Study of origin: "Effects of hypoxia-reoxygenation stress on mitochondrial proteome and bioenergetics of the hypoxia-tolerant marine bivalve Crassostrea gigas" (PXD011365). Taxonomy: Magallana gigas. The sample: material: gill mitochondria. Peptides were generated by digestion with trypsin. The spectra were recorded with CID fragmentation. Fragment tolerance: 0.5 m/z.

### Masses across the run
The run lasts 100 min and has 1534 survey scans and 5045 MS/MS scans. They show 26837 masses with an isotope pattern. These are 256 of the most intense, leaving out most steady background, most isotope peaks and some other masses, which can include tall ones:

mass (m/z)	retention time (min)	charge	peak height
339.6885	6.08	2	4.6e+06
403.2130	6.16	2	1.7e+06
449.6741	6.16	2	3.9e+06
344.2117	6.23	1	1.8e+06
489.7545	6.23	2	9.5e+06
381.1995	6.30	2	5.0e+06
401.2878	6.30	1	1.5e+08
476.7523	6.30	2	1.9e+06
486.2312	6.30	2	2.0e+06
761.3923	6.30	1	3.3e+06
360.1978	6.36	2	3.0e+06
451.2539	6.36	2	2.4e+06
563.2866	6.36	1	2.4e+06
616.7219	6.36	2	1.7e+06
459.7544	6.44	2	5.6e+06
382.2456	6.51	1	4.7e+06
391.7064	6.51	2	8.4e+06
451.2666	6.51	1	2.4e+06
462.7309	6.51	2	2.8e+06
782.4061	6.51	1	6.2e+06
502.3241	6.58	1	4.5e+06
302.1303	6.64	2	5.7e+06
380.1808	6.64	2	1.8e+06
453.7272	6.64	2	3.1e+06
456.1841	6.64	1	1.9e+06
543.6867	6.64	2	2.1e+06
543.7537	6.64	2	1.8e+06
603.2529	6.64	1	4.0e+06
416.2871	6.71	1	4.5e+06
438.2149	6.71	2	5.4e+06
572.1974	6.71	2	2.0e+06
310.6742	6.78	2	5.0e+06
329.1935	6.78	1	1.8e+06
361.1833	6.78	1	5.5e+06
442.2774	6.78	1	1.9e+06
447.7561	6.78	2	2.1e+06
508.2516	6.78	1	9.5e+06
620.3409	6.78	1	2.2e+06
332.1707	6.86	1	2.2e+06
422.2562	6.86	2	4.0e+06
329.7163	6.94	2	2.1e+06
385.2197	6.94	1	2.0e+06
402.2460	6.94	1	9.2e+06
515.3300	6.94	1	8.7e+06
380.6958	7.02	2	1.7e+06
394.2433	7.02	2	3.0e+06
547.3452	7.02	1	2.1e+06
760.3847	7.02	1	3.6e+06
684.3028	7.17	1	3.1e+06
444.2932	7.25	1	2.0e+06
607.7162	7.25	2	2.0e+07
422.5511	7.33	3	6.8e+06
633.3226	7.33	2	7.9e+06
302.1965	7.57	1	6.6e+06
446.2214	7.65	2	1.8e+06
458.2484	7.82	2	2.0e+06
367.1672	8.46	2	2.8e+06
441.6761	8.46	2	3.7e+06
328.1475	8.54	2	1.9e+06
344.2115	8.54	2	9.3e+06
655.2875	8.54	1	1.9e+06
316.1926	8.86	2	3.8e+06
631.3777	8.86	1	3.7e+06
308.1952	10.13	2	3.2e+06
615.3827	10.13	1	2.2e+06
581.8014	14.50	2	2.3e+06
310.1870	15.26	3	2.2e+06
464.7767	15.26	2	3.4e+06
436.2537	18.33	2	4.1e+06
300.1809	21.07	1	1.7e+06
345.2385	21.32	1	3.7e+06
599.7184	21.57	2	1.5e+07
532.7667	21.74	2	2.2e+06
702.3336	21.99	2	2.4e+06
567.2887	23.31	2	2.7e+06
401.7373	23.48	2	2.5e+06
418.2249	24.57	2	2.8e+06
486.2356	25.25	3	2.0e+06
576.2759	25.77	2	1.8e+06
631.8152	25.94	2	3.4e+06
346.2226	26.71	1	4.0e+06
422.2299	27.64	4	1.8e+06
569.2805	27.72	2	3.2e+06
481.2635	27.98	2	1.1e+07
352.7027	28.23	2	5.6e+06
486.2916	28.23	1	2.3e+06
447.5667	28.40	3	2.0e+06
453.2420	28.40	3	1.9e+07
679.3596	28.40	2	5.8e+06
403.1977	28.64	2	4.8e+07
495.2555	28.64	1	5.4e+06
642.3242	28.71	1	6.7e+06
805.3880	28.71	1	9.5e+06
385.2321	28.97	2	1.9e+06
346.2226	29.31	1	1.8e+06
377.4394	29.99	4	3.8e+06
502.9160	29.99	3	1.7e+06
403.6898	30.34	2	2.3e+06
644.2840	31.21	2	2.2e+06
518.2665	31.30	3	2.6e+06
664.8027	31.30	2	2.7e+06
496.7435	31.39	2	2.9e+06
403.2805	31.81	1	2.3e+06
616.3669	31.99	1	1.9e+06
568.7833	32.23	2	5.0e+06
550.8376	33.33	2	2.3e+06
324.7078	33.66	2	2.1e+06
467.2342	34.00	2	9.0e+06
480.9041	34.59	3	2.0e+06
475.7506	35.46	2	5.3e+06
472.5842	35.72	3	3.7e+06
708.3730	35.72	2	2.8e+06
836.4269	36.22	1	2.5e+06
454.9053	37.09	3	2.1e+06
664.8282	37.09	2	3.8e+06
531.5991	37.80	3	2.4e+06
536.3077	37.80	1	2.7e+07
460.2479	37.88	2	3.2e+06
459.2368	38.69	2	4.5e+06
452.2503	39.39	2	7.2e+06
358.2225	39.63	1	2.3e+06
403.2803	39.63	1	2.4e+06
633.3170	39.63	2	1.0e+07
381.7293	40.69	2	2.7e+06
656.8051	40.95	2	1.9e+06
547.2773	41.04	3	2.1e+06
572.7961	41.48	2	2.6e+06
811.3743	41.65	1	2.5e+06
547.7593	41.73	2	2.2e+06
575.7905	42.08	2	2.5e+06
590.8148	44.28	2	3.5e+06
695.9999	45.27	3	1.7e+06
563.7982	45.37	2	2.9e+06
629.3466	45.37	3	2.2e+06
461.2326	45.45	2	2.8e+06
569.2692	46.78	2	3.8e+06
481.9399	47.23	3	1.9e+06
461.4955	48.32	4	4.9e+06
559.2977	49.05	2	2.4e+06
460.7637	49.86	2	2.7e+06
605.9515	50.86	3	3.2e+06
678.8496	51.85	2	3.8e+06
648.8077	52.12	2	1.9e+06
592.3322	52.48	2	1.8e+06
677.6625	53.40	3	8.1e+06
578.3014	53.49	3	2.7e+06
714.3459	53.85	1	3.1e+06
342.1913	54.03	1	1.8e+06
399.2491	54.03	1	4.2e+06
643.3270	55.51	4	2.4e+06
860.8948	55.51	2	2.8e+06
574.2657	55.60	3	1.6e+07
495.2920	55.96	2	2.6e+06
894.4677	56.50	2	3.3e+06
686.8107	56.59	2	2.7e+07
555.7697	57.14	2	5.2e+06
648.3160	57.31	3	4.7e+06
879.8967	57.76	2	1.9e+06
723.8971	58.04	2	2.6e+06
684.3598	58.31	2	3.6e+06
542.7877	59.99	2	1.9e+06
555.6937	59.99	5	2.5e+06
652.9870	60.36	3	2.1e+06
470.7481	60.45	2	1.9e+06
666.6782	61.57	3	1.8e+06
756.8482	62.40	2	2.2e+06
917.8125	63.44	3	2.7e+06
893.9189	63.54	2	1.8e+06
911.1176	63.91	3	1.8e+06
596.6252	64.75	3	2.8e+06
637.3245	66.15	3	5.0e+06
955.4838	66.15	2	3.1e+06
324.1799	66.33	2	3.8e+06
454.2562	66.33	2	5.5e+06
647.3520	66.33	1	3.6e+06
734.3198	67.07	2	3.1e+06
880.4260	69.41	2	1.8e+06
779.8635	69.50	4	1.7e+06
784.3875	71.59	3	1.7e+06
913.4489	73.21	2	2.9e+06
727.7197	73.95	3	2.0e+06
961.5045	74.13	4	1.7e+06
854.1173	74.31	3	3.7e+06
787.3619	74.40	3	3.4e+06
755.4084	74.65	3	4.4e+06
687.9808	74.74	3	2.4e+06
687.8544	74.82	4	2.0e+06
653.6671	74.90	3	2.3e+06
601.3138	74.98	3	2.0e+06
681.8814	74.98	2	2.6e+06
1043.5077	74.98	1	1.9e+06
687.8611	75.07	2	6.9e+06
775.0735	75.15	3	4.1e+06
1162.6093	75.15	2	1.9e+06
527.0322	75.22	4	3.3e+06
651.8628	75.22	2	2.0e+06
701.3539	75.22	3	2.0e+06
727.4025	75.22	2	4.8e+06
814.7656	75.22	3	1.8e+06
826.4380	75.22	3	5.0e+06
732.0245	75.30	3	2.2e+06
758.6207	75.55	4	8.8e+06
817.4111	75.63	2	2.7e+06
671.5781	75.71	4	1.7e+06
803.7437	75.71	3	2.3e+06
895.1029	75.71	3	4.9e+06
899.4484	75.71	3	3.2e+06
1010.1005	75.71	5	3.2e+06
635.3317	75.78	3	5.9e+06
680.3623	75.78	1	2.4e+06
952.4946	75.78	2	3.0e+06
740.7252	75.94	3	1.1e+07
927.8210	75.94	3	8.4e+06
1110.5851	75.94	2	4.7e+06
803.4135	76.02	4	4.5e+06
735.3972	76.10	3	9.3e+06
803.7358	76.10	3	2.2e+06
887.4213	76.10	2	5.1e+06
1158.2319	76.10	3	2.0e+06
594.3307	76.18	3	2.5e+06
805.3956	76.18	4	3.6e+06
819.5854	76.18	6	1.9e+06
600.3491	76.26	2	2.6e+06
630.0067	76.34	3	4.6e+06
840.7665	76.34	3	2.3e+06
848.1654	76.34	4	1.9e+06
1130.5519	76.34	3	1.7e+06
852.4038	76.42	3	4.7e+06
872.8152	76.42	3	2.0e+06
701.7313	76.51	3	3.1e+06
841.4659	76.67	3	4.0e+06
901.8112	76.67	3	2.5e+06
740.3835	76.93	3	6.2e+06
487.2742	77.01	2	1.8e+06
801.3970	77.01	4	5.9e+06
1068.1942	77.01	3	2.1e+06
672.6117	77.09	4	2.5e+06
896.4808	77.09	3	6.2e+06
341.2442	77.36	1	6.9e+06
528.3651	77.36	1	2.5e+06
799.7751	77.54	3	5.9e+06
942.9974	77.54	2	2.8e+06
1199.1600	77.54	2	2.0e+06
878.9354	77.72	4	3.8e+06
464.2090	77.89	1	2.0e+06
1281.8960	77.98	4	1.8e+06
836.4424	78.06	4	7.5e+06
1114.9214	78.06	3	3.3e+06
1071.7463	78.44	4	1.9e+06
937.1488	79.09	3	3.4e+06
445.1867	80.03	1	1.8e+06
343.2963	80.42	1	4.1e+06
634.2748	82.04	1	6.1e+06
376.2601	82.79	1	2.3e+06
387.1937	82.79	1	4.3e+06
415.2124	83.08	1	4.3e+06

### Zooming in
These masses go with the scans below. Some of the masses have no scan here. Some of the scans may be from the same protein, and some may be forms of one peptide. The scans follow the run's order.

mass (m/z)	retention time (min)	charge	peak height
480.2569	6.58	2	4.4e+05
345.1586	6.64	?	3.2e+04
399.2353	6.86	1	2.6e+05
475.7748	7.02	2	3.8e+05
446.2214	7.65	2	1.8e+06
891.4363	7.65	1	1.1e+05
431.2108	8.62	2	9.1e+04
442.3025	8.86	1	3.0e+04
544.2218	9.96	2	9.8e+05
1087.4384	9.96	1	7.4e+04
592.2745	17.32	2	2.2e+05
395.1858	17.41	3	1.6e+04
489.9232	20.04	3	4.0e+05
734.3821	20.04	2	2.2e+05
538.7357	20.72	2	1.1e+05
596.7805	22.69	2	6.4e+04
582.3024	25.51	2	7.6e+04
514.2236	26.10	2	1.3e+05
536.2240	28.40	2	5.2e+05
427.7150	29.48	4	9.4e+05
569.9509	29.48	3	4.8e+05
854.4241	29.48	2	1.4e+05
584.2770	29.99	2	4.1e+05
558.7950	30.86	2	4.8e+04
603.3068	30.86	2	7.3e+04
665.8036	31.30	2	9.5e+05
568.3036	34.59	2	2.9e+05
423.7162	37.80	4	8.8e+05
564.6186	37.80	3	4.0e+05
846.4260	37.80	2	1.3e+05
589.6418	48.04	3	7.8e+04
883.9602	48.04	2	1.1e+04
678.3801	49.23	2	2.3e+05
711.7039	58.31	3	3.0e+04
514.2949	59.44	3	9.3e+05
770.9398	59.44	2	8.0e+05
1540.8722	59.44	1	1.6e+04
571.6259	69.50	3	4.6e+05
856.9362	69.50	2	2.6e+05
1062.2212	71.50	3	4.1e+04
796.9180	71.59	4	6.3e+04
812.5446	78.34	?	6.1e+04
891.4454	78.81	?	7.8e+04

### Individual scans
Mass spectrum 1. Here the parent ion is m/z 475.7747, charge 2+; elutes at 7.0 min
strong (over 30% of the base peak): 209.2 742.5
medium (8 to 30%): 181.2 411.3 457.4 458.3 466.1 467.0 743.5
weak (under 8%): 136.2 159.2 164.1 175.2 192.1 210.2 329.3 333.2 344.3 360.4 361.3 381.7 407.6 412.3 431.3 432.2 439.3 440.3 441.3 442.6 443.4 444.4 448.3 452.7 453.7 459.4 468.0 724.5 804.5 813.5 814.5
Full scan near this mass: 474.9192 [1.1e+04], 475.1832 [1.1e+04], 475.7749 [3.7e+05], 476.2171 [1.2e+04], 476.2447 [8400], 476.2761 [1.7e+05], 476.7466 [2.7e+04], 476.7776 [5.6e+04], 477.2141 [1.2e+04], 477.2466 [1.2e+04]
Sequence: HAPAVGATVK
How sure: 90%
From: J domain-containing protein (A0A8W8IXA5, Magallana gigas)
Peak annotations:
181.2: a2
192.1: b2-NH3
209.2: b2
457.4: y5-H2O
458.3: b5-H2O or y5-NH3
467.0: precursor-H2O++
724.5: y8-H2O
742.5: y8
743.5: y8 isotope
813.5: y9
814.5: y9 isotope

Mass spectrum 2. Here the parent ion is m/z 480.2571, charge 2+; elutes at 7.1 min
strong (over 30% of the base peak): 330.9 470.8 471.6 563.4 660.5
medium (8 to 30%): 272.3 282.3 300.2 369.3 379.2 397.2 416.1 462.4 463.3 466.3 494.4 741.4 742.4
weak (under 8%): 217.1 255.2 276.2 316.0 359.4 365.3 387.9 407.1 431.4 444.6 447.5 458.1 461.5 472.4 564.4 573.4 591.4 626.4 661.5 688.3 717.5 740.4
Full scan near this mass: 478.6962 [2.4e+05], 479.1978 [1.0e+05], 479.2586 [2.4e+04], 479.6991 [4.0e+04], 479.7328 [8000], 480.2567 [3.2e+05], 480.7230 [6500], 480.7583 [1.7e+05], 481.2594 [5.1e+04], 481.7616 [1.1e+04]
Sequence: AGGGGPPPPPR
How sure: 99%
From: Selenoprotein K (A0A8W8LWX1, Magallana gigas)
Peak annotations:
255.2: y2-NH3
272.3: y2
282.3: y5++ or b5-H2O
300.2: b5
330.9: y6++
359.4: y7++
369.3: y3
379.2: b6-H2O
387.9: y8++
397.2: b6
466.3: y4
471.6: precursor-H2O++
494.4: b7
563.4: y5
564.4: y5 isotope
573.4: b8-H2O
591.4: b8
660.5: y6
661.5: y6 isotope
688.3: b9
717.5: y7

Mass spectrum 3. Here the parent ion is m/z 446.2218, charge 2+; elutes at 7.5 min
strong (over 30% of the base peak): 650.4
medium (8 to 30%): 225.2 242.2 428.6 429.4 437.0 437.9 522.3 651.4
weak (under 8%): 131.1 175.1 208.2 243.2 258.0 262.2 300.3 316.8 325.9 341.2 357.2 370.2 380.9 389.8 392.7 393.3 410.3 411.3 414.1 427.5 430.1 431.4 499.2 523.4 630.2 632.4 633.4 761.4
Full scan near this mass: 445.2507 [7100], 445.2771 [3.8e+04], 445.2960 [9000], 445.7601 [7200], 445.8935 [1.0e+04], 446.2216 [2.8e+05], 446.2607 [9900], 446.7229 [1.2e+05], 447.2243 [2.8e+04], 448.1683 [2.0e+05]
Sequence: LQQEMSR
How sure: 99%
From: Mitochondrial import inner membrane translocase subunit (CGI_10011086, K1RCL2, Magallana gigas)
Peak annotations:
225.2: b2-NH3
242.2: b2
262.2: y2
370.2: b3
380.9: y6-H2O++
389.8: y6++
393.3: y3
437.0: precursor-H2O++
499.2: b4
522.3: y4
523.4: y4 isotope
632.4: y5-H2O
633.4: y5-NH3
650.4: y5
651.4: y5 isotope
761.4: y6-NH3

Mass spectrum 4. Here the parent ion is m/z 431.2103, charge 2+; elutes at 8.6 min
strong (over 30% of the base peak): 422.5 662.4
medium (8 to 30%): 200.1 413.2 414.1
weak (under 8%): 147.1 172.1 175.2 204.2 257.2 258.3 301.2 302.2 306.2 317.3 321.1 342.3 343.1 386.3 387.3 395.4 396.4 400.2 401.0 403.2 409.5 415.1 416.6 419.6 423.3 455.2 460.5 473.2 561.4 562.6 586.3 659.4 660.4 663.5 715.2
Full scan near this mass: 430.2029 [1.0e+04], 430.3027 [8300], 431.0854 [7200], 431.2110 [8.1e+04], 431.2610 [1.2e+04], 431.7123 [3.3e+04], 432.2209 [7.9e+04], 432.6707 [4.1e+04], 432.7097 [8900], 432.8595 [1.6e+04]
Sequence: QATDWLQ
How sure: 40%
From: Vinculin (CGI_10014632, K1P339, Magallana gigas), if the peptide is right
Peak annotations:
147.1: y1
172.1: a2
200.1: b2
301.2: b3
422.5: precursor-H2O++
561.4: y4
562.6: y4 isotope
662.4: y5
663.5: y5 isotope

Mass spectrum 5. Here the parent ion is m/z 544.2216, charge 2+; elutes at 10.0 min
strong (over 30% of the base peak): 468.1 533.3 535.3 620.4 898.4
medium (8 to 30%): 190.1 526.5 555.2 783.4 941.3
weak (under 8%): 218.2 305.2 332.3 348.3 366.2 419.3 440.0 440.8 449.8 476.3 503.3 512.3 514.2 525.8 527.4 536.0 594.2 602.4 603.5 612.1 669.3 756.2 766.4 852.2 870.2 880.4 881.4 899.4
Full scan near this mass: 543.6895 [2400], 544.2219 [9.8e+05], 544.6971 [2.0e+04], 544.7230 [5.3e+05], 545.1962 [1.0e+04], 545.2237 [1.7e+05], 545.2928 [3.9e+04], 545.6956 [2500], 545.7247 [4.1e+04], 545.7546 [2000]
Sequence: (ac)-M(ox)DYSGGSNAK
How sure: 99%
From: Mitochondrial import inner membrane translocase subunit (CGI_10011086, K1RCL2, Magallana gigas)
Peak annotations:
190.1: b1
218.2: y2
305.2: b2
332.3: y3
419.3: y4
449.8: y9++
468.1: b3
476.3: y5
533.3: y6
535.3: precursor-H2O++
555.2: b4
594.2: b5-H2O
602.4: y7-H2O
620.4: y7
669.3: b6
756.2: b7
783.4: y8
870.2: b8
880.4: y9-H2O
898.4: y9
899.4: y9 isotope
941.3: b9

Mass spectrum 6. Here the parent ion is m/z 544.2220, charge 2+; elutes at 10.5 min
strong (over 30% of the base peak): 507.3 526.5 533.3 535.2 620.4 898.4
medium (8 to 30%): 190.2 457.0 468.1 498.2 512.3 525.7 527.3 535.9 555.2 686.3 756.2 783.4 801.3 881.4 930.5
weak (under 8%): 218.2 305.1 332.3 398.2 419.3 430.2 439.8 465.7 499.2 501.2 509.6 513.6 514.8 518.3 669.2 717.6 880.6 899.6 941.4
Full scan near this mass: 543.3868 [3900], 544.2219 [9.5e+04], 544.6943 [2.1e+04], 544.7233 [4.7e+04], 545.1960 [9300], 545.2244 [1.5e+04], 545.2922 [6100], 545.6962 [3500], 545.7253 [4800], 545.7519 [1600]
Same precursor as scan 5. Shared peaks include that scan's b9, y2, y3, y4, y6, y7, y8 and y9.
Sequence: (ac)-M(ox)DYSGGSNAK
How sure: 99%
From: Mitochondrial import inner membrane translocase subunit (CGI_10011086, K1RCL2, Magallana gigas)
Peak annotations:
190.2: b1
218.2: y2
305.1: b2
332.3: y3
419.3: y4
468.1: b3
533.3: y6
535.2: precursor-H2O++
555.2: b4
620.4: y7
669.2: b6
756.2: b7
783.4: y8
881.4: y9-NH3
898.4: y9
899.6: y9 isotope
941.4: b9

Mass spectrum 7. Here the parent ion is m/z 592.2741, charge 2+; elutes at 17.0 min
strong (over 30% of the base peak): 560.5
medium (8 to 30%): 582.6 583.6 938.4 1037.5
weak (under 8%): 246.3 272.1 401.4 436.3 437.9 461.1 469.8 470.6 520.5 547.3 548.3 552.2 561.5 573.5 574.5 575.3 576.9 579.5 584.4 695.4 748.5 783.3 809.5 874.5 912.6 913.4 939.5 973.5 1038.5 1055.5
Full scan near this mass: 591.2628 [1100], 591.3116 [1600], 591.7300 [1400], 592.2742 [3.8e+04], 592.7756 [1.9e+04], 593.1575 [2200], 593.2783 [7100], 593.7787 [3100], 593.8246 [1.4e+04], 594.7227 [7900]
Sequence: RDEFM(ox)NEVK
How sure: 99%
From: Mitochondrial import inner membrane translocase subunit (CGI_10011086, K1RCL2, Magallana gigas)
Peak annotations:
246.3: y2
401.4: b3
469.8: b7++
548.3: b4
583.6: precursor-H2O++
695.4: b5
912.6: y7
913.4: y7 isotope
938.4: b7
939.5: b7 isotope
1037.5: b8
1038.5: b8 isotope

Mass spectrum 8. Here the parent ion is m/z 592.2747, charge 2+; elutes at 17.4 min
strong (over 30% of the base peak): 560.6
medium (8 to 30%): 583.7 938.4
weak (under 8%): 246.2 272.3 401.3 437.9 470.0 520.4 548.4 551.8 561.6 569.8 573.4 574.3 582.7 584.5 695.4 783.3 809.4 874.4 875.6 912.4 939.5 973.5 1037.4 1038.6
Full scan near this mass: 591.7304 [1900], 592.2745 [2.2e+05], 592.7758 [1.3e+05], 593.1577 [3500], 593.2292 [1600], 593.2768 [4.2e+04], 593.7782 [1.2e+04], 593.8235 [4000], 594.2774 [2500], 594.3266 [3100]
The same precursor as scan 7 and at about the same time. Recurring here: that scan's b3, b4, b5, b7, b8 and y2.
Sequence: RDEFM(ox)NEVK
How sure: 99%
From: Mitochondrial import inner membrane translocase subunit (CGI_10011086, K1RCL2, Magallana gigas)
Peak annotations:
246.2: y2
272.3: b2
401.3: b3
548.4: b4
695.4: b5
809.4: b6
938.4: b7
939.5: b7 isotope
1037.4: b8
1038.6: b8 isotope

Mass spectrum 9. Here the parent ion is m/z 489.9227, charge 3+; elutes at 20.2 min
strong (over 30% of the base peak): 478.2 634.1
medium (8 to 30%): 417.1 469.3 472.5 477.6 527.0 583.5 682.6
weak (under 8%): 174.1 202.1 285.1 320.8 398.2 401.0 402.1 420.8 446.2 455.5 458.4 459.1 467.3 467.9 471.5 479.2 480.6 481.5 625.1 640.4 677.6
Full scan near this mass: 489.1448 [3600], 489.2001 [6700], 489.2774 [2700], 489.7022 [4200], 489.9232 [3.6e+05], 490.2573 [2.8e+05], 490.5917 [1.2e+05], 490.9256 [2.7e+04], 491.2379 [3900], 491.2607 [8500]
Sequence: NSTLVIAEHNNQK
How sure: 99%
From: Electron transfer flavoprotein subunit alpha (A0A8W8HS69, Magallana gigas)
Peak annotations:
202.1: b2
417.1: y11-H2O+++
420.8: y7++
477.6: y8++
527.0: y9++
583.5: y10++
634.1: y11++
677.6: y12++

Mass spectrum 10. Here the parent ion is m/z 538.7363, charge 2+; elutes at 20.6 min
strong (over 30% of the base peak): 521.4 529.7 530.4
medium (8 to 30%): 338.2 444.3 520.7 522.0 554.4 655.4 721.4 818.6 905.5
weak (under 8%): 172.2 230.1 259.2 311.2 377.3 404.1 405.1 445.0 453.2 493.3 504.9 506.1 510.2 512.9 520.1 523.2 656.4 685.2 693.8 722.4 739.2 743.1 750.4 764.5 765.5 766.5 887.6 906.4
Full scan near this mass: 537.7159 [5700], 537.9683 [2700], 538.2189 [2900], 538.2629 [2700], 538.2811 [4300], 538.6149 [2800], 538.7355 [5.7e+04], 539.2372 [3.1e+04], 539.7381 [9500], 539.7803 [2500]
Sequence: GNSYTTDYR
How sure: 99%
From: Selenoprotein K (A0A8W8LWX1, Magallana gigas)
Peak annotations:
172.2: b2
259.2: b3
338.2: y2
404.1: b4-H2O
444.3: y7-H2O++
453.2: y3
523.2: b5
529.7: precursor-H2O++
554.4: y4
655.4: y5
656.4: y5 isotope
721.4: b7-H2O
739.2: b7
818.6: y6
905.5: y7
906.4: y7 isotope

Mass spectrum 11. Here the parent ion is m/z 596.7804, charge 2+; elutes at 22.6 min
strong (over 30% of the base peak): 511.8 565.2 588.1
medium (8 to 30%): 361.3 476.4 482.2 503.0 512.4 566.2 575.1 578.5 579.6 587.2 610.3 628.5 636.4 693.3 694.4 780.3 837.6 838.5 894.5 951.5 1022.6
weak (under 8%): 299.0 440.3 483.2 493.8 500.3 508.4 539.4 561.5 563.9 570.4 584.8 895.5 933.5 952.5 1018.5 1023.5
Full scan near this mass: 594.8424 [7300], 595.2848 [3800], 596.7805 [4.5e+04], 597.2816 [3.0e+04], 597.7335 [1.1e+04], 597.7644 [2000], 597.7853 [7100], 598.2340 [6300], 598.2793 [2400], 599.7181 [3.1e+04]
Sequence: AVAGGGSGAGM(ox)WR
How sure: 99%
From: Transport protein Sec61 subunit beta (CGI_10003763, K1PJ22, Magallana gigas)
Peak annotations:
361.3: y2
476.4: y10++
482.2: b7-H2O
500.3: b7
503.0: y11-H2O++
508.4: y3
511.8: y11++
539.4: b8-H2O
561.5: y12++
565.2: y4
566.2: y4 isotope
588.1: precursor-H2O++
610.3: b9-H2O
628.5: b9
636.4: y5
693.3: y6
694.4: y6 isotope
780.3: y7
837.6: y8
838.5: y8 isotope
894.5: y9
895.5: y9 isotope
933.5: y10-H2O
951.5: y10
952.5: y10 isotope
1018.5: b12
1022.6: y11
1023.5: y11 isotope

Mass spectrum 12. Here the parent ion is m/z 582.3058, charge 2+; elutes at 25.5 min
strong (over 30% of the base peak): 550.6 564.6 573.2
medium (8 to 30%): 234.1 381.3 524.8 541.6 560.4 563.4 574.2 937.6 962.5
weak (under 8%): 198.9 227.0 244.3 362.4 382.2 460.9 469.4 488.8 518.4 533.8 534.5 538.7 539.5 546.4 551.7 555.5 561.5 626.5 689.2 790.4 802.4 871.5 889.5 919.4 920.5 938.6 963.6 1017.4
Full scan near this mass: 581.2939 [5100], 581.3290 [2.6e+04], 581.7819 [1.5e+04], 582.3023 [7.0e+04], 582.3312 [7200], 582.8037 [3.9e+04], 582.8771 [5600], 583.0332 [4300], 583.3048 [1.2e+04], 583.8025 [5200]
Sequence: PEM(ox)TDLVSKK
How sure: 99%
From: Electron transfer flavoprotein subunit alpha (A0A8W8HS69, Magallana gigas)
Peak annotations:
227.0: b2
362.4: y3
469.4: y8++
524.8: y9-H2O++
533.8: y9++
573.2: precursor-H2O++
790.4: y7
802.4: b7
871.5: b8-H2O
889.5: b8
919.4: y8-H2O
937.6: y8
938.6: y8 isotope
1017.4: b9

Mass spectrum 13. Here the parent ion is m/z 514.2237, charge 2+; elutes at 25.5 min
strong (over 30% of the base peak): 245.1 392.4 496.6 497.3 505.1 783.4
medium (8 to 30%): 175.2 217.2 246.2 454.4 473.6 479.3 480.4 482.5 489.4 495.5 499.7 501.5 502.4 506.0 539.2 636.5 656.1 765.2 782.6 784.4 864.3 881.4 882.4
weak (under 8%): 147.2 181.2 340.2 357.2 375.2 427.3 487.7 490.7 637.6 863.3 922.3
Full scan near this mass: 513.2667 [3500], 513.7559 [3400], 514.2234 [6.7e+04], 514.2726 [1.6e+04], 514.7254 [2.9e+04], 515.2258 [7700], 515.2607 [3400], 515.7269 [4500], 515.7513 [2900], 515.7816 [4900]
Against scan 7, the neutral mass is about 156.10 Da lighter. Shifted by that mass: scan 7's b3 to 245.1 (b2 here), b5 to 539.2 (b4 here), b7 to 782.6 (b6 here), b8 to 881.4 (b7 here).
Sequence: DEFM(ox)NEVK
How sure: 99%
From: Mitochondrial import inner membrane translocase subunit (CGI_10011086, K1RCL2, Magallana gigas)
Peak annotations:
147.2: y1
217.2: a2
245.1: b2
357.2: y3-H2O
392.4: b3 or y6++
489.4: y4
505.1: precursor-H2O++
539.2: b4
636.5: y5
637.6: y5 isotope
782.6: b6
783.4: y6
784.4: y6 isotope
863.3: b7-H2O
864.3: b7-NH3
881.4: b7
882.4: b7 isotope

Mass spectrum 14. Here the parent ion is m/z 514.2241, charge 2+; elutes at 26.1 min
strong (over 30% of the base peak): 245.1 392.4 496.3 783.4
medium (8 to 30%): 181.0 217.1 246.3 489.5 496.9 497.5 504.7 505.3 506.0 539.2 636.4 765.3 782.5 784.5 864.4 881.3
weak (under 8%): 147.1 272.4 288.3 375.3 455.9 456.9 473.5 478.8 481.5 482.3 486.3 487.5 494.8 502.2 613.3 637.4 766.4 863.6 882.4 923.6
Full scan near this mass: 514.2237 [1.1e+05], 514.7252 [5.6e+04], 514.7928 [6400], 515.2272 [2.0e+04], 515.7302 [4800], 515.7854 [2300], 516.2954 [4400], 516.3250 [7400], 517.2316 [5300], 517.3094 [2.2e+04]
The same precursor as scan 13. Shared peaks include scan 13's b2, b4, b6, b7, y1, y4, y5 and y6.
Sequence: DEFM(ox)NEVK
How sure: 99%
From: Mitochondrial import inner membrane translocase subunit (CGI_10011086, K1RCL2, Magallana gigas)
Peak annotations:
147.1: y1
217.1: a2
245.1: b2
375.3: y3
392.4: b3 or y6++
456.9: y7++
489.5: y4
505.3: precursor-H2O++
539.2: b4
636.4: y5
637.4: y5 isotope
765.3: b6-NH3
782.5: b6
783.4: y6
784.5: y6 isotope
864.4: b7-NH3
881.3: b7
882.4: b7 isotope

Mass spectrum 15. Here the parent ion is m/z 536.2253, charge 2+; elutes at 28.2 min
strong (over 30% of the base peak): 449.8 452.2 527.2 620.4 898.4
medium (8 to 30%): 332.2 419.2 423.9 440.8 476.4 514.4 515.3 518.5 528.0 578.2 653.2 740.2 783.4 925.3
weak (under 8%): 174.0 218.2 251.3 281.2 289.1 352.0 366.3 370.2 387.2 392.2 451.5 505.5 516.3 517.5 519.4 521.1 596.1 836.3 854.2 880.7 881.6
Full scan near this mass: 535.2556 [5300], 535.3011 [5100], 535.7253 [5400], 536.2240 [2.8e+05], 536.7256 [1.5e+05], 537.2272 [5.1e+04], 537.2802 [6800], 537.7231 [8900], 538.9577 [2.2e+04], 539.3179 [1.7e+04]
Compared with scan 5, this peptide measures about 15.99 Da lighter. Shared peaks include that scan's y2, y3, y4, y5, y7, y8, y9 and y9++. Moved by the same mass: that scan's b1 to 174.0, b2 to 289.1, b3 to 452.2, b6 to 653.2, b7 to 740.2.
Sequence: (ac)-MDYSGGSNAK
How sure: 99%
From: Mitochondrial import inner membrane translocase subunit (CGI_10011086, K1RCL2, Magallana gigas)
Peak annotations:
174.0: b1
218.2: y2
289.1: b2
332.2: y3
392.2: y8++
419.2: y4
440.8: y9-H2O++
449.8: y9++
452.2: b3
476.4: y5
515.3: y6-H2O
521.1: b4-H2O
527.2: precursor-H2O++
578.2: b5-H2O
596.1: b5
620.4: y7
653.2: b6
740.2: b7
783.4: y8
836.3: b8-H2O
854.2: b8
898.4: y9
925.3: b9

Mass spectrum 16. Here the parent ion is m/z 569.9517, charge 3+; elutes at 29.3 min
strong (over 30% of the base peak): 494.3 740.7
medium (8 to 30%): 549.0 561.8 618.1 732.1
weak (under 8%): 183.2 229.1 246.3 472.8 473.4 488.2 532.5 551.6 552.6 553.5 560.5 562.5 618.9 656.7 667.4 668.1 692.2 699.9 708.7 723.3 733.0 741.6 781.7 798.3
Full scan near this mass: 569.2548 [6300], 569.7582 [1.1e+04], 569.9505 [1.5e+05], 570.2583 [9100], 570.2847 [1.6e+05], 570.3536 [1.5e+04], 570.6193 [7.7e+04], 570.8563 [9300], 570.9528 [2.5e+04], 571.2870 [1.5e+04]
Sequence: LDPAKRDEFM(ox)NEVK
How sure: 99%
From: Mitochondrial import inner membrane translocase subunit (CGI_10011086, K1RCL2, Magallana gigas)
Peak annotations:
246.3: y2
494.3: y12+++
532.5: y13+++
618.1: y5-H2O
618.9: y5-H2O isotope
667.4: b11++
732.1: b12++
740.7: y12++
781.7: b13++

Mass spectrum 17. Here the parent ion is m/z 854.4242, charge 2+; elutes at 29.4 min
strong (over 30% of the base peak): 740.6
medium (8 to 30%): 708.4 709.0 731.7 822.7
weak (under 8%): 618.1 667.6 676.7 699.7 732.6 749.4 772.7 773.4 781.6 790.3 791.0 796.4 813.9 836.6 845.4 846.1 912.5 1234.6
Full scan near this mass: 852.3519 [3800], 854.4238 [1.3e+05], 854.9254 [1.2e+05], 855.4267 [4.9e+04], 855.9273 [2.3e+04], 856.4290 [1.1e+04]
Sequence: LDPAKRDEFM(ox)NEVK
How sure: 90%
From: Mitochondrial import inner membrane translocase subunit (CGI_10011086, K1RCL2, Magallana gigas)
Peak annotations:
618.1: y5-H2O
731.7: b12++ or y12-H2O++
740.6: y12++
781.6: b13++
796.4: b7
845.4: precursor-H2O++

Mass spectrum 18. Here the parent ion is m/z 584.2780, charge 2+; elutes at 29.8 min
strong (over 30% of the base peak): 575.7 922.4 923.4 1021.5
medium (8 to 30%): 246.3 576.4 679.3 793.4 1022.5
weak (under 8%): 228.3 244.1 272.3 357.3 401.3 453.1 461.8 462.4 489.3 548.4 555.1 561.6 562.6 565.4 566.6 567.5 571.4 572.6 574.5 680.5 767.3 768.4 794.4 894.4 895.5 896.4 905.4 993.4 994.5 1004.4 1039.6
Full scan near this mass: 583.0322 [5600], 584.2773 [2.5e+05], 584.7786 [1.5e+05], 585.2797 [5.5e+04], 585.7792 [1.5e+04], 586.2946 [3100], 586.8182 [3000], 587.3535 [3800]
Relative to scan 7, this peptide measures about 15.99 Da lighter. Shared peaks include scan 7's b3, b4 and y2. Shifted by that mass: that scan's b5 to 679.3, b7 to 922.4, b8 to 1021.5, y7 to 896.4.
Sequence: RDEFMNEVK
How sure: 99%
From: Mitochondrial import inner membrane translocase subunit (CGI_10011086, K1RCL2, Magallana gigas)
Peak annotations:
228.3: y2-H2O
244.1: a2
246.3: y2
272.3: b2
357.3: y3-H2O
401.3: b3
489.3: y4
548.4: b4
575.7: precursor-H2O++
679.3: b5
680.5: b5 isotope
767.3: y6
768.4: y6 isotope
793.4: b6
794.4: b6 isotope
894.4: a7
896.4: y7
905.4: b7-NH3
922.4: b7
923.4: b7 isotope
1004.4: b8-NH3
1021.5: b8
1022.5: b8 isotope

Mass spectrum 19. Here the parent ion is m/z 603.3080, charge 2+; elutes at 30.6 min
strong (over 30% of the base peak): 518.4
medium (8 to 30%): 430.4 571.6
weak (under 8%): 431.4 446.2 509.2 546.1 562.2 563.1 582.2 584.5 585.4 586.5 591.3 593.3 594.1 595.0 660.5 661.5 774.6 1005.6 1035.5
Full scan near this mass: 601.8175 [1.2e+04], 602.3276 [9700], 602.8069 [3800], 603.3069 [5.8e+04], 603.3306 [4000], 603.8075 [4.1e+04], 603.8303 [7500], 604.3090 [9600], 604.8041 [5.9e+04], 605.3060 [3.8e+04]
Sequence: not identified

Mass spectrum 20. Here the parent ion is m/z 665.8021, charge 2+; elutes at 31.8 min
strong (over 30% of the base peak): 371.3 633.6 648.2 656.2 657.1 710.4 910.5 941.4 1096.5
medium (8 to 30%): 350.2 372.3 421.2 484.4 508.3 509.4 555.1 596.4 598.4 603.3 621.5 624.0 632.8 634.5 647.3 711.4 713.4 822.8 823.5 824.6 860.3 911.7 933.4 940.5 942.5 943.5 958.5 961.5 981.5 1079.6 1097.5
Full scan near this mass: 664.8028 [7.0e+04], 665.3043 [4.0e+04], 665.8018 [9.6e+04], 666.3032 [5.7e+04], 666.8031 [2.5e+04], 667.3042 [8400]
Sequence: SM(ox)DASLNSGAFSK
How sure: 99%
From: J domain-containing protein (A0A8W8IXA5, Magallana gigas)
Peak annotations:
350.2: b3
421.2: b4
508.3: b5
509.4: y5
596.4: y6
603.3: b6-H2O
710.4: y7
711.4: y7 isotope
823.5: y8
824.6: y8 isotope
910.5: y9
911.7: y9 isotope
933.4: b10-NH3
981.5: y10
1096.5: y11

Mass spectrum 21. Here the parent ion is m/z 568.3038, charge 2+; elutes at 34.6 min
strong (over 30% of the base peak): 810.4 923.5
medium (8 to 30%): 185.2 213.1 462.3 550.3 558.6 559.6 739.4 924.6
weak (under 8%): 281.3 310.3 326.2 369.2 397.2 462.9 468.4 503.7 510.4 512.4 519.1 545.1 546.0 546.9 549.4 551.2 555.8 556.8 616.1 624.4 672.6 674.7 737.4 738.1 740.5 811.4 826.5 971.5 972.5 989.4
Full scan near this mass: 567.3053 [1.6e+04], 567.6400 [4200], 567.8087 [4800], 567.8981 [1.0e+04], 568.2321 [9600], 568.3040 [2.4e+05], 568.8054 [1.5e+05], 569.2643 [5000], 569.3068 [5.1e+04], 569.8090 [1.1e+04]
Sequence: VILADNEAYK
How sure: 99%
From: Electron transfer flavoprotein subunit alpha (A0A8W8HS69, Magallana gigas)
Peak annotations:
185.2: a2
213.1: b2
310.3: y2
326.2: b3
462.3: y8++
512.4: b5
519.1: y9++
624.4: y5
737.4: b7-H2O
739.4: y6
740.5: y6 isotope
810.4: y7
811.4: y7 isotope
826.5: b8
923.5: y8
924.6: y8 isotope
971.5: b9-H2O
989.4: b9

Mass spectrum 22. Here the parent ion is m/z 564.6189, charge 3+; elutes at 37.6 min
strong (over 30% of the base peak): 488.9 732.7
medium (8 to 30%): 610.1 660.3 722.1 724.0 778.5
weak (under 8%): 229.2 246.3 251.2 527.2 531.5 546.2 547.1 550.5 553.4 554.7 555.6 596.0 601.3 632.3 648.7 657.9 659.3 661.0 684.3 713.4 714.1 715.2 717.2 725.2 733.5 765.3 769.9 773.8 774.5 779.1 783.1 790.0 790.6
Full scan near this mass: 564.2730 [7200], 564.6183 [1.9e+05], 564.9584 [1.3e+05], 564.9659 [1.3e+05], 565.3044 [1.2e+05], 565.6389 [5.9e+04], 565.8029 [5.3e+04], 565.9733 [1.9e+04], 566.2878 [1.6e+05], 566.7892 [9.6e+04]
Against scan 16, this peptide measures about 16.00 Da lighter. Shared peaks include scan 16's y2. Shifted by that mass, divided by the ion's charge: scan 16's b11++ to 659.3, b12++ to 724.0, y12++ to 732.7, y12+++ to 488.9.
Sequence: LDPAKRDEFMNEVK
How sure: 99%
From: Mitochondrial import inner membrane translocase subunit (CGI_10011086, K1RCL2, Magallana gigas)
Peak annotations:
246.3: y2
488.9: y12+++
648.7: y10++
659.3: b11++
724.0: b12++
732.7: y12++
778.5: b7-H2O

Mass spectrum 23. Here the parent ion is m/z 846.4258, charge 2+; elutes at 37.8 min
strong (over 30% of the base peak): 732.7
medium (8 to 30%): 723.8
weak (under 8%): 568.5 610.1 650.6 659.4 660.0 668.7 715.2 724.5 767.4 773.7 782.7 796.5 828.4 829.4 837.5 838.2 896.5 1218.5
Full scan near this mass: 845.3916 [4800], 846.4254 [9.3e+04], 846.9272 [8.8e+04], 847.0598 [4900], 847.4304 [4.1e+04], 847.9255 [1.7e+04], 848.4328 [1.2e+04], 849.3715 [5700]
Compared with scan 16, this peptide measures about 16.00 Da lighter. Shifted by that mass, divided by the ion's charge: scan 16's b11++ to 659.4, b13++ to 773.7, y12++ to 732.7.
Sequence: LDPAKRDEFMNEVK
How sure: 90%
From: Mitochondrial import inner membrane translocase subunit (CGI_10011086, K1RCL2, Magallana gigas)
Peak annotations:
659.4: b11++
723.8: y12-H2O++ or b12++
732.7: y12++
773.7: b13++
796.5: b7
837.5: precursor-H2O++

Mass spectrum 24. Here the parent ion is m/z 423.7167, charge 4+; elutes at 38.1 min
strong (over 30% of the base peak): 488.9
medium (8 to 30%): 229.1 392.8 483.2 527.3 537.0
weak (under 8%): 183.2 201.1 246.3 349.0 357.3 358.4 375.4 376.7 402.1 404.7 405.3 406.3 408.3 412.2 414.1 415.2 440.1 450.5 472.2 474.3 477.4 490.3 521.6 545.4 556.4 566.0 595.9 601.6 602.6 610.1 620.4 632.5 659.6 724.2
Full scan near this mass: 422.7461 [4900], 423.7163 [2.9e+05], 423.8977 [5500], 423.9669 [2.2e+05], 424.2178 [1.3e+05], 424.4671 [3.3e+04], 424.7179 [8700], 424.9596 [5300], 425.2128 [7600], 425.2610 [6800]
The same neutral mass as scan 22, at another charge and at about the same time. The peaks in common include scan 22's b11++, y2 and y12+++.
Sequence: LDPAKRDEFMNEVK
How sure: 90%
From: Mitochondrial import inner membrane translocase subunit (CGI_10011086, K1RCL2, Magallana gigas)
Peak annotations:
201.1: a2
229.1: b2
246.3: y2
483.2: b12+++ or y12-NH3+++
488.9: y12+++
527.3: y13+++
537.0: b9++
602.6: b10++
659.6: b11++

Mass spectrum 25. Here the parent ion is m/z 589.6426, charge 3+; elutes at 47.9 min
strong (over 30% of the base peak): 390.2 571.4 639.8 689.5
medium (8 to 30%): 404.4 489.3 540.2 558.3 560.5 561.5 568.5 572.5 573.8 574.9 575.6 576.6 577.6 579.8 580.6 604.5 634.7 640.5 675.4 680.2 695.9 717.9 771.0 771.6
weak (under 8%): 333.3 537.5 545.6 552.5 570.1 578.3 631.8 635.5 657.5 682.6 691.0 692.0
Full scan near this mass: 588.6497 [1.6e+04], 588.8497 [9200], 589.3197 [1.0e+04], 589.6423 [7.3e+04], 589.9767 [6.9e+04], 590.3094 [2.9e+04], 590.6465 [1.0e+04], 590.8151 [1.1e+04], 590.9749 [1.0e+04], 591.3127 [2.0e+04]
Sequence: LLYDLADKM(ox)GAAVGASR
How sure: 99%
From: Electron transfer flavoprotein subunit alpha (A0A8W8HS69, Magallana gigas)
Peak annotations:
333.3: y3
390.2: y4 or b3
489.3: y5
540.2: y11++ or b9++
560.5: y6
561.5: y6 isotope
575.6: y12++
604.5: b11++
639.8: b12++
717.9: b14++
771.0: y15++

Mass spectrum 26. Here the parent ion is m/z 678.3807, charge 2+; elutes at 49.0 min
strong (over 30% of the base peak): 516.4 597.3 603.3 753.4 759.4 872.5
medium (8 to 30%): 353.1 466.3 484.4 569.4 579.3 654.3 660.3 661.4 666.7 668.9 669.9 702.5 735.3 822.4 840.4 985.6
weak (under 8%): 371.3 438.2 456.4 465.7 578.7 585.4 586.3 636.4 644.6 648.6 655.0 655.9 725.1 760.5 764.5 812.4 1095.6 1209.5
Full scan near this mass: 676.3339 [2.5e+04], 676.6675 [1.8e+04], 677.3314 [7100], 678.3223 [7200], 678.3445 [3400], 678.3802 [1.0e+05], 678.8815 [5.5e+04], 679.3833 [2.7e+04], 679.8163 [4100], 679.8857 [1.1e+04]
Sequence: EAGLILGVSPSANK
How sure: 99%
From: J domain-containing protein (A0A8W8IXA5, Magallana gigas)
Peak annotations:
353.1: b4-H2O
371.3: b4
456.4: a5
466.3: b5-H2O
484.4: b5
516.4: y5
569.4: a6 or y12-H2O++
578.7: y12++
579.3: b6-H2O
585.4: y6-H2O
586.3: y6-NH3
597.3: b6
603.3: y6
636.4: b7-H2O
654.3: b7
702.5: y7
735.3: b8-H2O
753.4: b8
759.4: y8
760.5: y8 isotope
822.4: b9-H2O
840.4: b9
872.5: y9
985.6: y10
1095.6: b12

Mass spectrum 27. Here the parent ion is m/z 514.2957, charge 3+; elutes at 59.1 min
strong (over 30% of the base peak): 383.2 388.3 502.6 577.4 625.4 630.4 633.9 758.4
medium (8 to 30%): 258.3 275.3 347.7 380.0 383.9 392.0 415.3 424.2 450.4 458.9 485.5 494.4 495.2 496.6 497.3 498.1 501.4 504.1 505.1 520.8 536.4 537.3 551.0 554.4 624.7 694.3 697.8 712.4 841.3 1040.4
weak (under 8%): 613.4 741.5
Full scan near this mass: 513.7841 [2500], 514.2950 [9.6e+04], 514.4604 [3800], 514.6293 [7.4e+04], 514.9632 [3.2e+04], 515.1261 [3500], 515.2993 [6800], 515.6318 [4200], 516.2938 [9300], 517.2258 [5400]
Sequence: QQLAIASAQELLQK
How sure: 99%
From: Mitochondrial import inner membrane translocase subunit (CGI_10011086, K1RCL2, Magallana gigas)
Peak annotations:
275.3: y2
347.7: b7-H2O++
380.0: y6++
383.2: b8-H2O++
388.3: y3
415.3: y7++
424.2: b4-NH3
458.9: y8++
494.4: y9++
501.4: y4
520.8: b10++
536.4: b5-H2O
537.3: b5-NH3
551.0: y10++
554.4: b5
577.4: b11++
613.4: y5-NH3
625.4: b6
630.4: y5
633.9: b12++
697.8: b13++ or y13-H2O++
712.4: b7
741.5: y6-NH3
758.4: y6
1040.4: b10

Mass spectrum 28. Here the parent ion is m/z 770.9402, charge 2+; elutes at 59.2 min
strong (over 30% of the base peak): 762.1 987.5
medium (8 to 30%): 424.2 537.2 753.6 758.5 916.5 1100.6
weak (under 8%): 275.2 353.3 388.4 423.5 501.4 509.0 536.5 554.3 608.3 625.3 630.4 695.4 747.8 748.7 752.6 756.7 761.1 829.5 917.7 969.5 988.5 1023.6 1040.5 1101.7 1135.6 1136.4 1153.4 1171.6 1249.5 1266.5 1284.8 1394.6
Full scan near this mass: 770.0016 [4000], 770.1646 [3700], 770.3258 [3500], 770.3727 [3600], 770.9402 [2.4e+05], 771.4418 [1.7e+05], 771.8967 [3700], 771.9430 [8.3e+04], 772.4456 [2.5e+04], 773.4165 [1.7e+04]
The same neutral mass as scan 27, in a different charge state and at about the same time. Shared peaks include scan 27's b5, b6, b10, y2, y3, y4, y5 and y6.
Sequence: QQLAIASAQELLQK
How sure: 99%
From: Mitochondrial import inner membrane translocase subunit (CGI_10011086, K1RCL2, Magallana gigas)
Peak annotations:
275.2: y2
353.3: b3-NH3
388.4: y3
424.2: b4-NH3
501.4: y4
537.2: b5-NH3
554.3: b5
608.3: b6-NH3
625.3: b6
630.4: y5
695.4: b7-NH3
758.5: y6
762.1: precursor-H2O++
829.5: y7
916.5: y8
917.7: y8 isotope
987.5: y9
988.5: y9 isotope
1023.6: b10-NH3
1040.5: b10
1100.6: y10
1101.7: y10 isotope
1135.6: b11-H2O
1171.6: y11
1284.8: y12

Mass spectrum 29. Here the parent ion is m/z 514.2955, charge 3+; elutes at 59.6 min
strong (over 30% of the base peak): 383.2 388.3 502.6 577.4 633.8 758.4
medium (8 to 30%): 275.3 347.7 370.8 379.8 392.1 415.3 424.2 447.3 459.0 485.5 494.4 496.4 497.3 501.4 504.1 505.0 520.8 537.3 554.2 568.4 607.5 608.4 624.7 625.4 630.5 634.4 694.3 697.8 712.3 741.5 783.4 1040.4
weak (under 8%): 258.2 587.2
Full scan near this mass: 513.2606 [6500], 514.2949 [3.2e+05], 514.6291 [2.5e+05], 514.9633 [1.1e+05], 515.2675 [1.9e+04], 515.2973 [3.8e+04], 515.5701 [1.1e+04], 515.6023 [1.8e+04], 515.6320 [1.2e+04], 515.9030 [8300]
Same precursor as scan 27 and at about the same time. The peaks in common include that scan's y3, y4, y5, y6, y6++, y7++, y8++ and y9++.
Sequence: QQLAIASAQELLQK
How sure: 99%
From: Mitochondrial import inner membrane translocase subunit (CGI_10011086, K1RCL2, Magallana gigas)
Peak annotations:
258.2: y2-NH3
275.3: y2
379.8: y6++
383.2: b8-H2O++
388.3: y3
392.1: b8++
415.3: y7++
424.2: b4-NH3
447.3: b9-H2O++
459.0: y8++
485.5: y9-H2O++
494.4: y9++
501.4: y4
520.8: b10++
537.3: b5-NH3
554.2: b5
568.4: b11-H2O++
577.4: b11++
608.4: b6-NH3
625.4: b6
630.5: y5
633.8: b12++
712.3: b7
758.4: y6
783.4: b8
1040.4: b10

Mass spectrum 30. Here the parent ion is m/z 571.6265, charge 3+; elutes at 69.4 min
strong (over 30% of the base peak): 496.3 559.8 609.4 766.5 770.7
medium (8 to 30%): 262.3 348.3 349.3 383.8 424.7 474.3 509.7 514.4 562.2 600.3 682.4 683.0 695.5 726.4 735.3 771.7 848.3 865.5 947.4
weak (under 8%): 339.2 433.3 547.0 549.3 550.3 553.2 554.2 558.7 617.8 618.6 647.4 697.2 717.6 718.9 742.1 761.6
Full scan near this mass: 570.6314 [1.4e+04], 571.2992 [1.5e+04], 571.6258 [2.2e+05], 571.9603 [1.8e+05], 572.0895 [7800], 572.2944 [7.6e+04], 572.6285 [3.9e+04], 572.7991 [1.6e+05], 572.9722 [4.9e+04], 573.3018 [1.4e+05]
Sequence: YIDTQNLVAQAFSSR
How sure: 99%
From: Mitochondrial import inner membrane translocase subunit (CGI_10011086, K1RCL2, Magallana gigas)
Peak annotations:
262.3: y2
348.3: y6++
349.3: y3
383.8: y7++
433.3: y8++
474.3: b8++
496.3: y4
509.7: b9++
547.0: y10++
549.3: y5-H2O
600.3: b11-H2O++
609.4: b11++
683.0: b12++
695.5: y6
718.9: y13++
726.4: b13++
735.3: b6
766.5: y7
848.3: b7
865.5: y8
947.4: b8

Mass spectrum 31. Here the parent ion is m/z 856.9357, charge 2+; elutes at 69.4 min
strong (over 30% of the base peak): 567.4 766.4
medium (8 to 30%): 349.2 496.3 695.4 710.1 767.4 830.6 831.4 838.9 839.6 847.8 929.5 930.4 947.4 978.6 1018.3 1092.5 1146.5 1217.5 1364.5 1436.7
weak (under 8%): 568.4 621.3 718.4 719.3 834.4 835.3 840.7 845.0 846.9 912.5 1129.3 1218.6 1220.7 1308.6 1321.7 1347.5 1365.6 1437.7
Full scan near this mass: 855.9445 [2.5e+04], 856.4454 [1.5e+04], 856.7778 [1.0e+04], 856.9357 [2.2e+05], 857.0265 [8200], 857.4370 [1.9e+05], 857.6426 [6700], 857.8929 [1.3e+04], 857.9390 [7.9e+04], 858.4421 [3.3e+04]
The same neutral mass as scan 30, in a different charge state and at about the same time. Recurring here: that scan's b8, y3, y4, y6 and y7.
Sequence: YIDTQNLVAQAFSSR
How sure: 99%
From: Mitochondrial import inner membrane translocase subunit (CGI_10011086, K1RCL2, Magallana gigas)
Peak annotations:
349.2: y3
496.3: y4
567.4: y5
568.4: y5 isotope
621.3: b5
695.4: y6
710.1: y13-H2O++
718.4: b6-NH3
766.4: y7
767.4: y7 isotope
830.6: b7-H2O
831.4: b7-NH3
847.8: precursor-H2O++
929.5: b8-H2O
947.4: b8
978.6: y9
1092.5: y10
1146.5: b10
1217.5: b11
1218.6: b11 isotope
1220.7: y11
1321.7: y12
1347.5: b12-NH3
1364.5: b12
1365.6: b12 isotope
1436.7: y13
1437.7: y13 isotope

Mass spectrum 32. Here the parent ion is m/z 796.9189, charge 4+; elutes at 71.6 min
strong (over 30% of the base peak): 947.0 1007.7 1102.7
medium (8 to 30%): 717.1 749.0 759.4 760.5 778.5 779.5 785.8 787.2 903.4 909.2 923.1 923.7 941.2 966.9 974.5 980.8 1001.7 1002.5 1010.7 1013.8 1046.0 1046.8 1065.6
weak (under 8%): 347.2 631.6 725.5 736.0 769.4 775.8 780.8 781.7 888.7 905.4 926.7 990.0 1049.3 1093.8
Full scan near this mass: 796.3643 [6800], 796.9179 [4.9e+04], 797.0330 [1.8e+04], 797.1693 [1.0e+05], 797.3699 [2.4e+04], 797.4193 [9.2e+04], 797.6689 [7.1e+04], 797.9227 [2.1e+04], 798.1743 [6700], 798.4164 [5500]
Sequence: SSITAMQGTTATIFKEQSLTSIEQNVATVK
How sure: 90%
From: phosphoenolpyruvate mutase (CGI_10022015, K1RHB3, Magallana gigas)
Peak annotations:
347.2: y3
631.6: y6
759.4: y7
909.2: y25+++
1001.7: y9
1002.5: y9 isotope

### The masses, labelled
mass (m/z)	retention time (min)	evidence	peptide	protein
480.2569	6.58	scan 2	AGGGGPPPPPR	Selenoprotein K (A0A8W8LWX1)
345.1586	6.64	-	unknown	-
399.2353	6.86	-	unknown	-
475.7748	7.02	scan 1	HAPAVGATVK	J domain-containing protein (A0A8W8IXA5)
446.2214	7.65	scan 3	LQQEMSR	Mitochondrial import inner membrane translocase subunit (K1RCL2)
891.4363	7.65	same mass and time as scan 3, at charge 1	LQQEMSR	Mitochondrial import inner membrane translocase subunit (K1RCL2)
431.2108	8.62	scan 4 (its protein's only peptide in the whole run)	QATDWLQ (only a guess)	Vinculin (K1P339), if the peptide is right (rests on one peptide)
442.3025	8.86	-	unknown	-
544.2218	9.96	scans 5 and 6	(ac)-M(ox)DYSGGSNAK	Mitochondrial import inner membrane translocase subunit (K1RCL2)
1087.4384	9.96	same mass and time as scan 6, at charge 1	(ac)-M(ox)DYSGGSNAK	Mitochondrial import inner membrane translocase subunit (K1RCL2)
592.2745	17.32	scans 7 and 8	RDEFM(ox)NEVK	Mitochondrial import inner membrane translocase subunit (K1RCL2)
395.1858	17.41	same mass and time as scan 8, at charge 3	RDEFM(ox)NEVK	Mitochondrial import inner membrane translocase subunit (K1RCL2)
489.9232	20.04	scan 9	NSTLVIAEHNNQK	Electron transfer flavoprotein subunit alpha (A0A8W8HS69)
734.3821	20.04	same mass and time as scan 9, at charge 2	NSTLVIAEHNNQK	Electron transfer flavoprotein subunit alpha (A0A8W8HS69)
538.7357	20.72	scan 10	GNSYTTDYR	Selenoprotein K (A0A8W8LWX1)
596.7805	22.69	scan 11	AVAGGGSGAGM(ox)WR	Transport protein Sec61 subunit beta (K1PJ22)
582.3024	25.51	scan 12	PEM(ox)TDLVSKK	Electron transfer flavoprotein subunit alpha (A0A8W8HS69)
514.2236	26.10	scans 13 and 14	DEFM(ox)NEVK	Mitochondrial import inner membrane translocase subunit (K1RCL2)
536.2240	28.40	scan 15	(ac)-MDYSGGSNAK	Mitochondrial import inner membrane translocase subunit (K1RCL2)
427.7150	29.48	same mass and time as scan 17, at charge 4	LDPAKRDEFM(ox)NEVK	Mitochondrial import inner membrane translocase subunit (K1RCL2)
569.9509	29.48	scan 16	LDPAKRDEFM(ox)NEVK	Mitochondrial import inner membrane translocase subunit (K1RCL2)
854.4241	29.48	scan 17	LDPAKRDEFM(ox)NEVK	Mitochondrial import inner membrane translocase subunit (K1RCL2)
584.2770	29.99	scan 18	RDEFMNEVK	Mitochondrial import inner membrane translocase subunit (K1RCL2)
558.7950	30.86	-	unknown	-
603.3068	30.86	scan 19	unknown	-
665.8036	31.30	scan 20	SM(ox)DASLNSGAFSK	J domain-containing protein (A0A8W8IXA5)
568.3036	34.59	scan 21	VILADNEAYK	Electron transfer flavoprotein subunit alpha (A0A8W8HS69)
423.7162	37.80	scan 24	LDPAKRDEFMNEVK	Mitochondrial import inner membrane translocase subunit (K1RCL2)
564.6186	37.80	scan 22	LDPAKRDEFMNEVK	Mitochondrial import inner membrane translocase subunit (K1RCL2)
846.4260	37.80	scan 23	LDPAKRDEFMNEVK	Mitochondrial import inner membrane translocase subunit (K1RCL2)
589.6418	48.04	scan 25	LLYDLADKM(ox)GAAVGASR	Electron transfer flavoprotein subunit alpha (A0A8W8HS69)
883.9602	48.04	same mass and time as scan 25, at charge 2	LLYDLADKM(ox)GAAVGASR	Electron transfer flavoprotein subunit alpha (A0A8W8HS69)
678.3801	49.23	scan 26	EAGLILGVSPSANK	J domain-containing protein (A0A8W8IXA5)
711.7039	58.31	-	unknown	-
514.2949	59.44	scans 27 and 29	QQLAIASAQELLQK	Mitochondrial import inner membrane translocase subunit (K1RCL2)
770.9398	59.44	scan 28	QQLAIASAQELLQK	Mitochondrial import inner membrane translocase subunit (K1RCL2)
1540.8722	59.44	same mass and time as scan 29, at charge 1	QQLAIASAQELLQK	Mitochondrial import inner membrane translocase subunit (K1RCL2)
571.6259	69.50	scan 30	YIDTQNLVAQAFSSR	Mitochondrial import inner membrane translocase subunit (K1RCL2)
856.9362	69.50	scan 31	YIDTQNLVAQAFSSR	Mitochondrial import inner membrane translocase subunit (K1RCL2)
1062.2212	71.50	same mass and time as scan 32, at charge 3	SSITAMQGTTATIFKEQSLTSIEQNVATVK	phosphoenolpyruvate mutase (K1RHB3)
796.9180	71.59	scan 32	SSITAMQGTTATIFKEQSLTSIEQNVATVK	phosphoenolpyruvate mutase (K1RHB3)
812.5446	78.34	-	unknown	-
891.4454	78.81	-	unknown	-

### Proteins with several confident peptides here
- Scans 1, 20 and 26: 3 peptides of J domain-containing protein (A0A8W8IXA5, Magallana gigas). These scans cover residues 25-34, 36-48 and 62-75 of its 119 residues.
- Scans 2 and 10: 2 peptides of Selenoprotein K (A0A8W8LWX1, Magallana gigas). These scans cover residues 49-68 of its 89 residues.
- Scans 3, 5, 6, 7, 8, 13, 14, 15, 16, 17, 18, 22, 23, 24, 27, 28, 29, 30 and 31: 7 peptides of Mitochondrial import inner membrane translocase subunit (CGI_10011086, K1RCL2, Magallana gigas). These scans cover residues 1-38 and 70-91 of its 93 residues.
- Scans 9, 12, 21 and 25: 4 peptides of Electron transfer flavoprotein subunit alpha (A0A8W8HS69, Magallana gigas). These scans cover residues 22-34, 77-86, 235-251 and 326-335 of its 335 residues.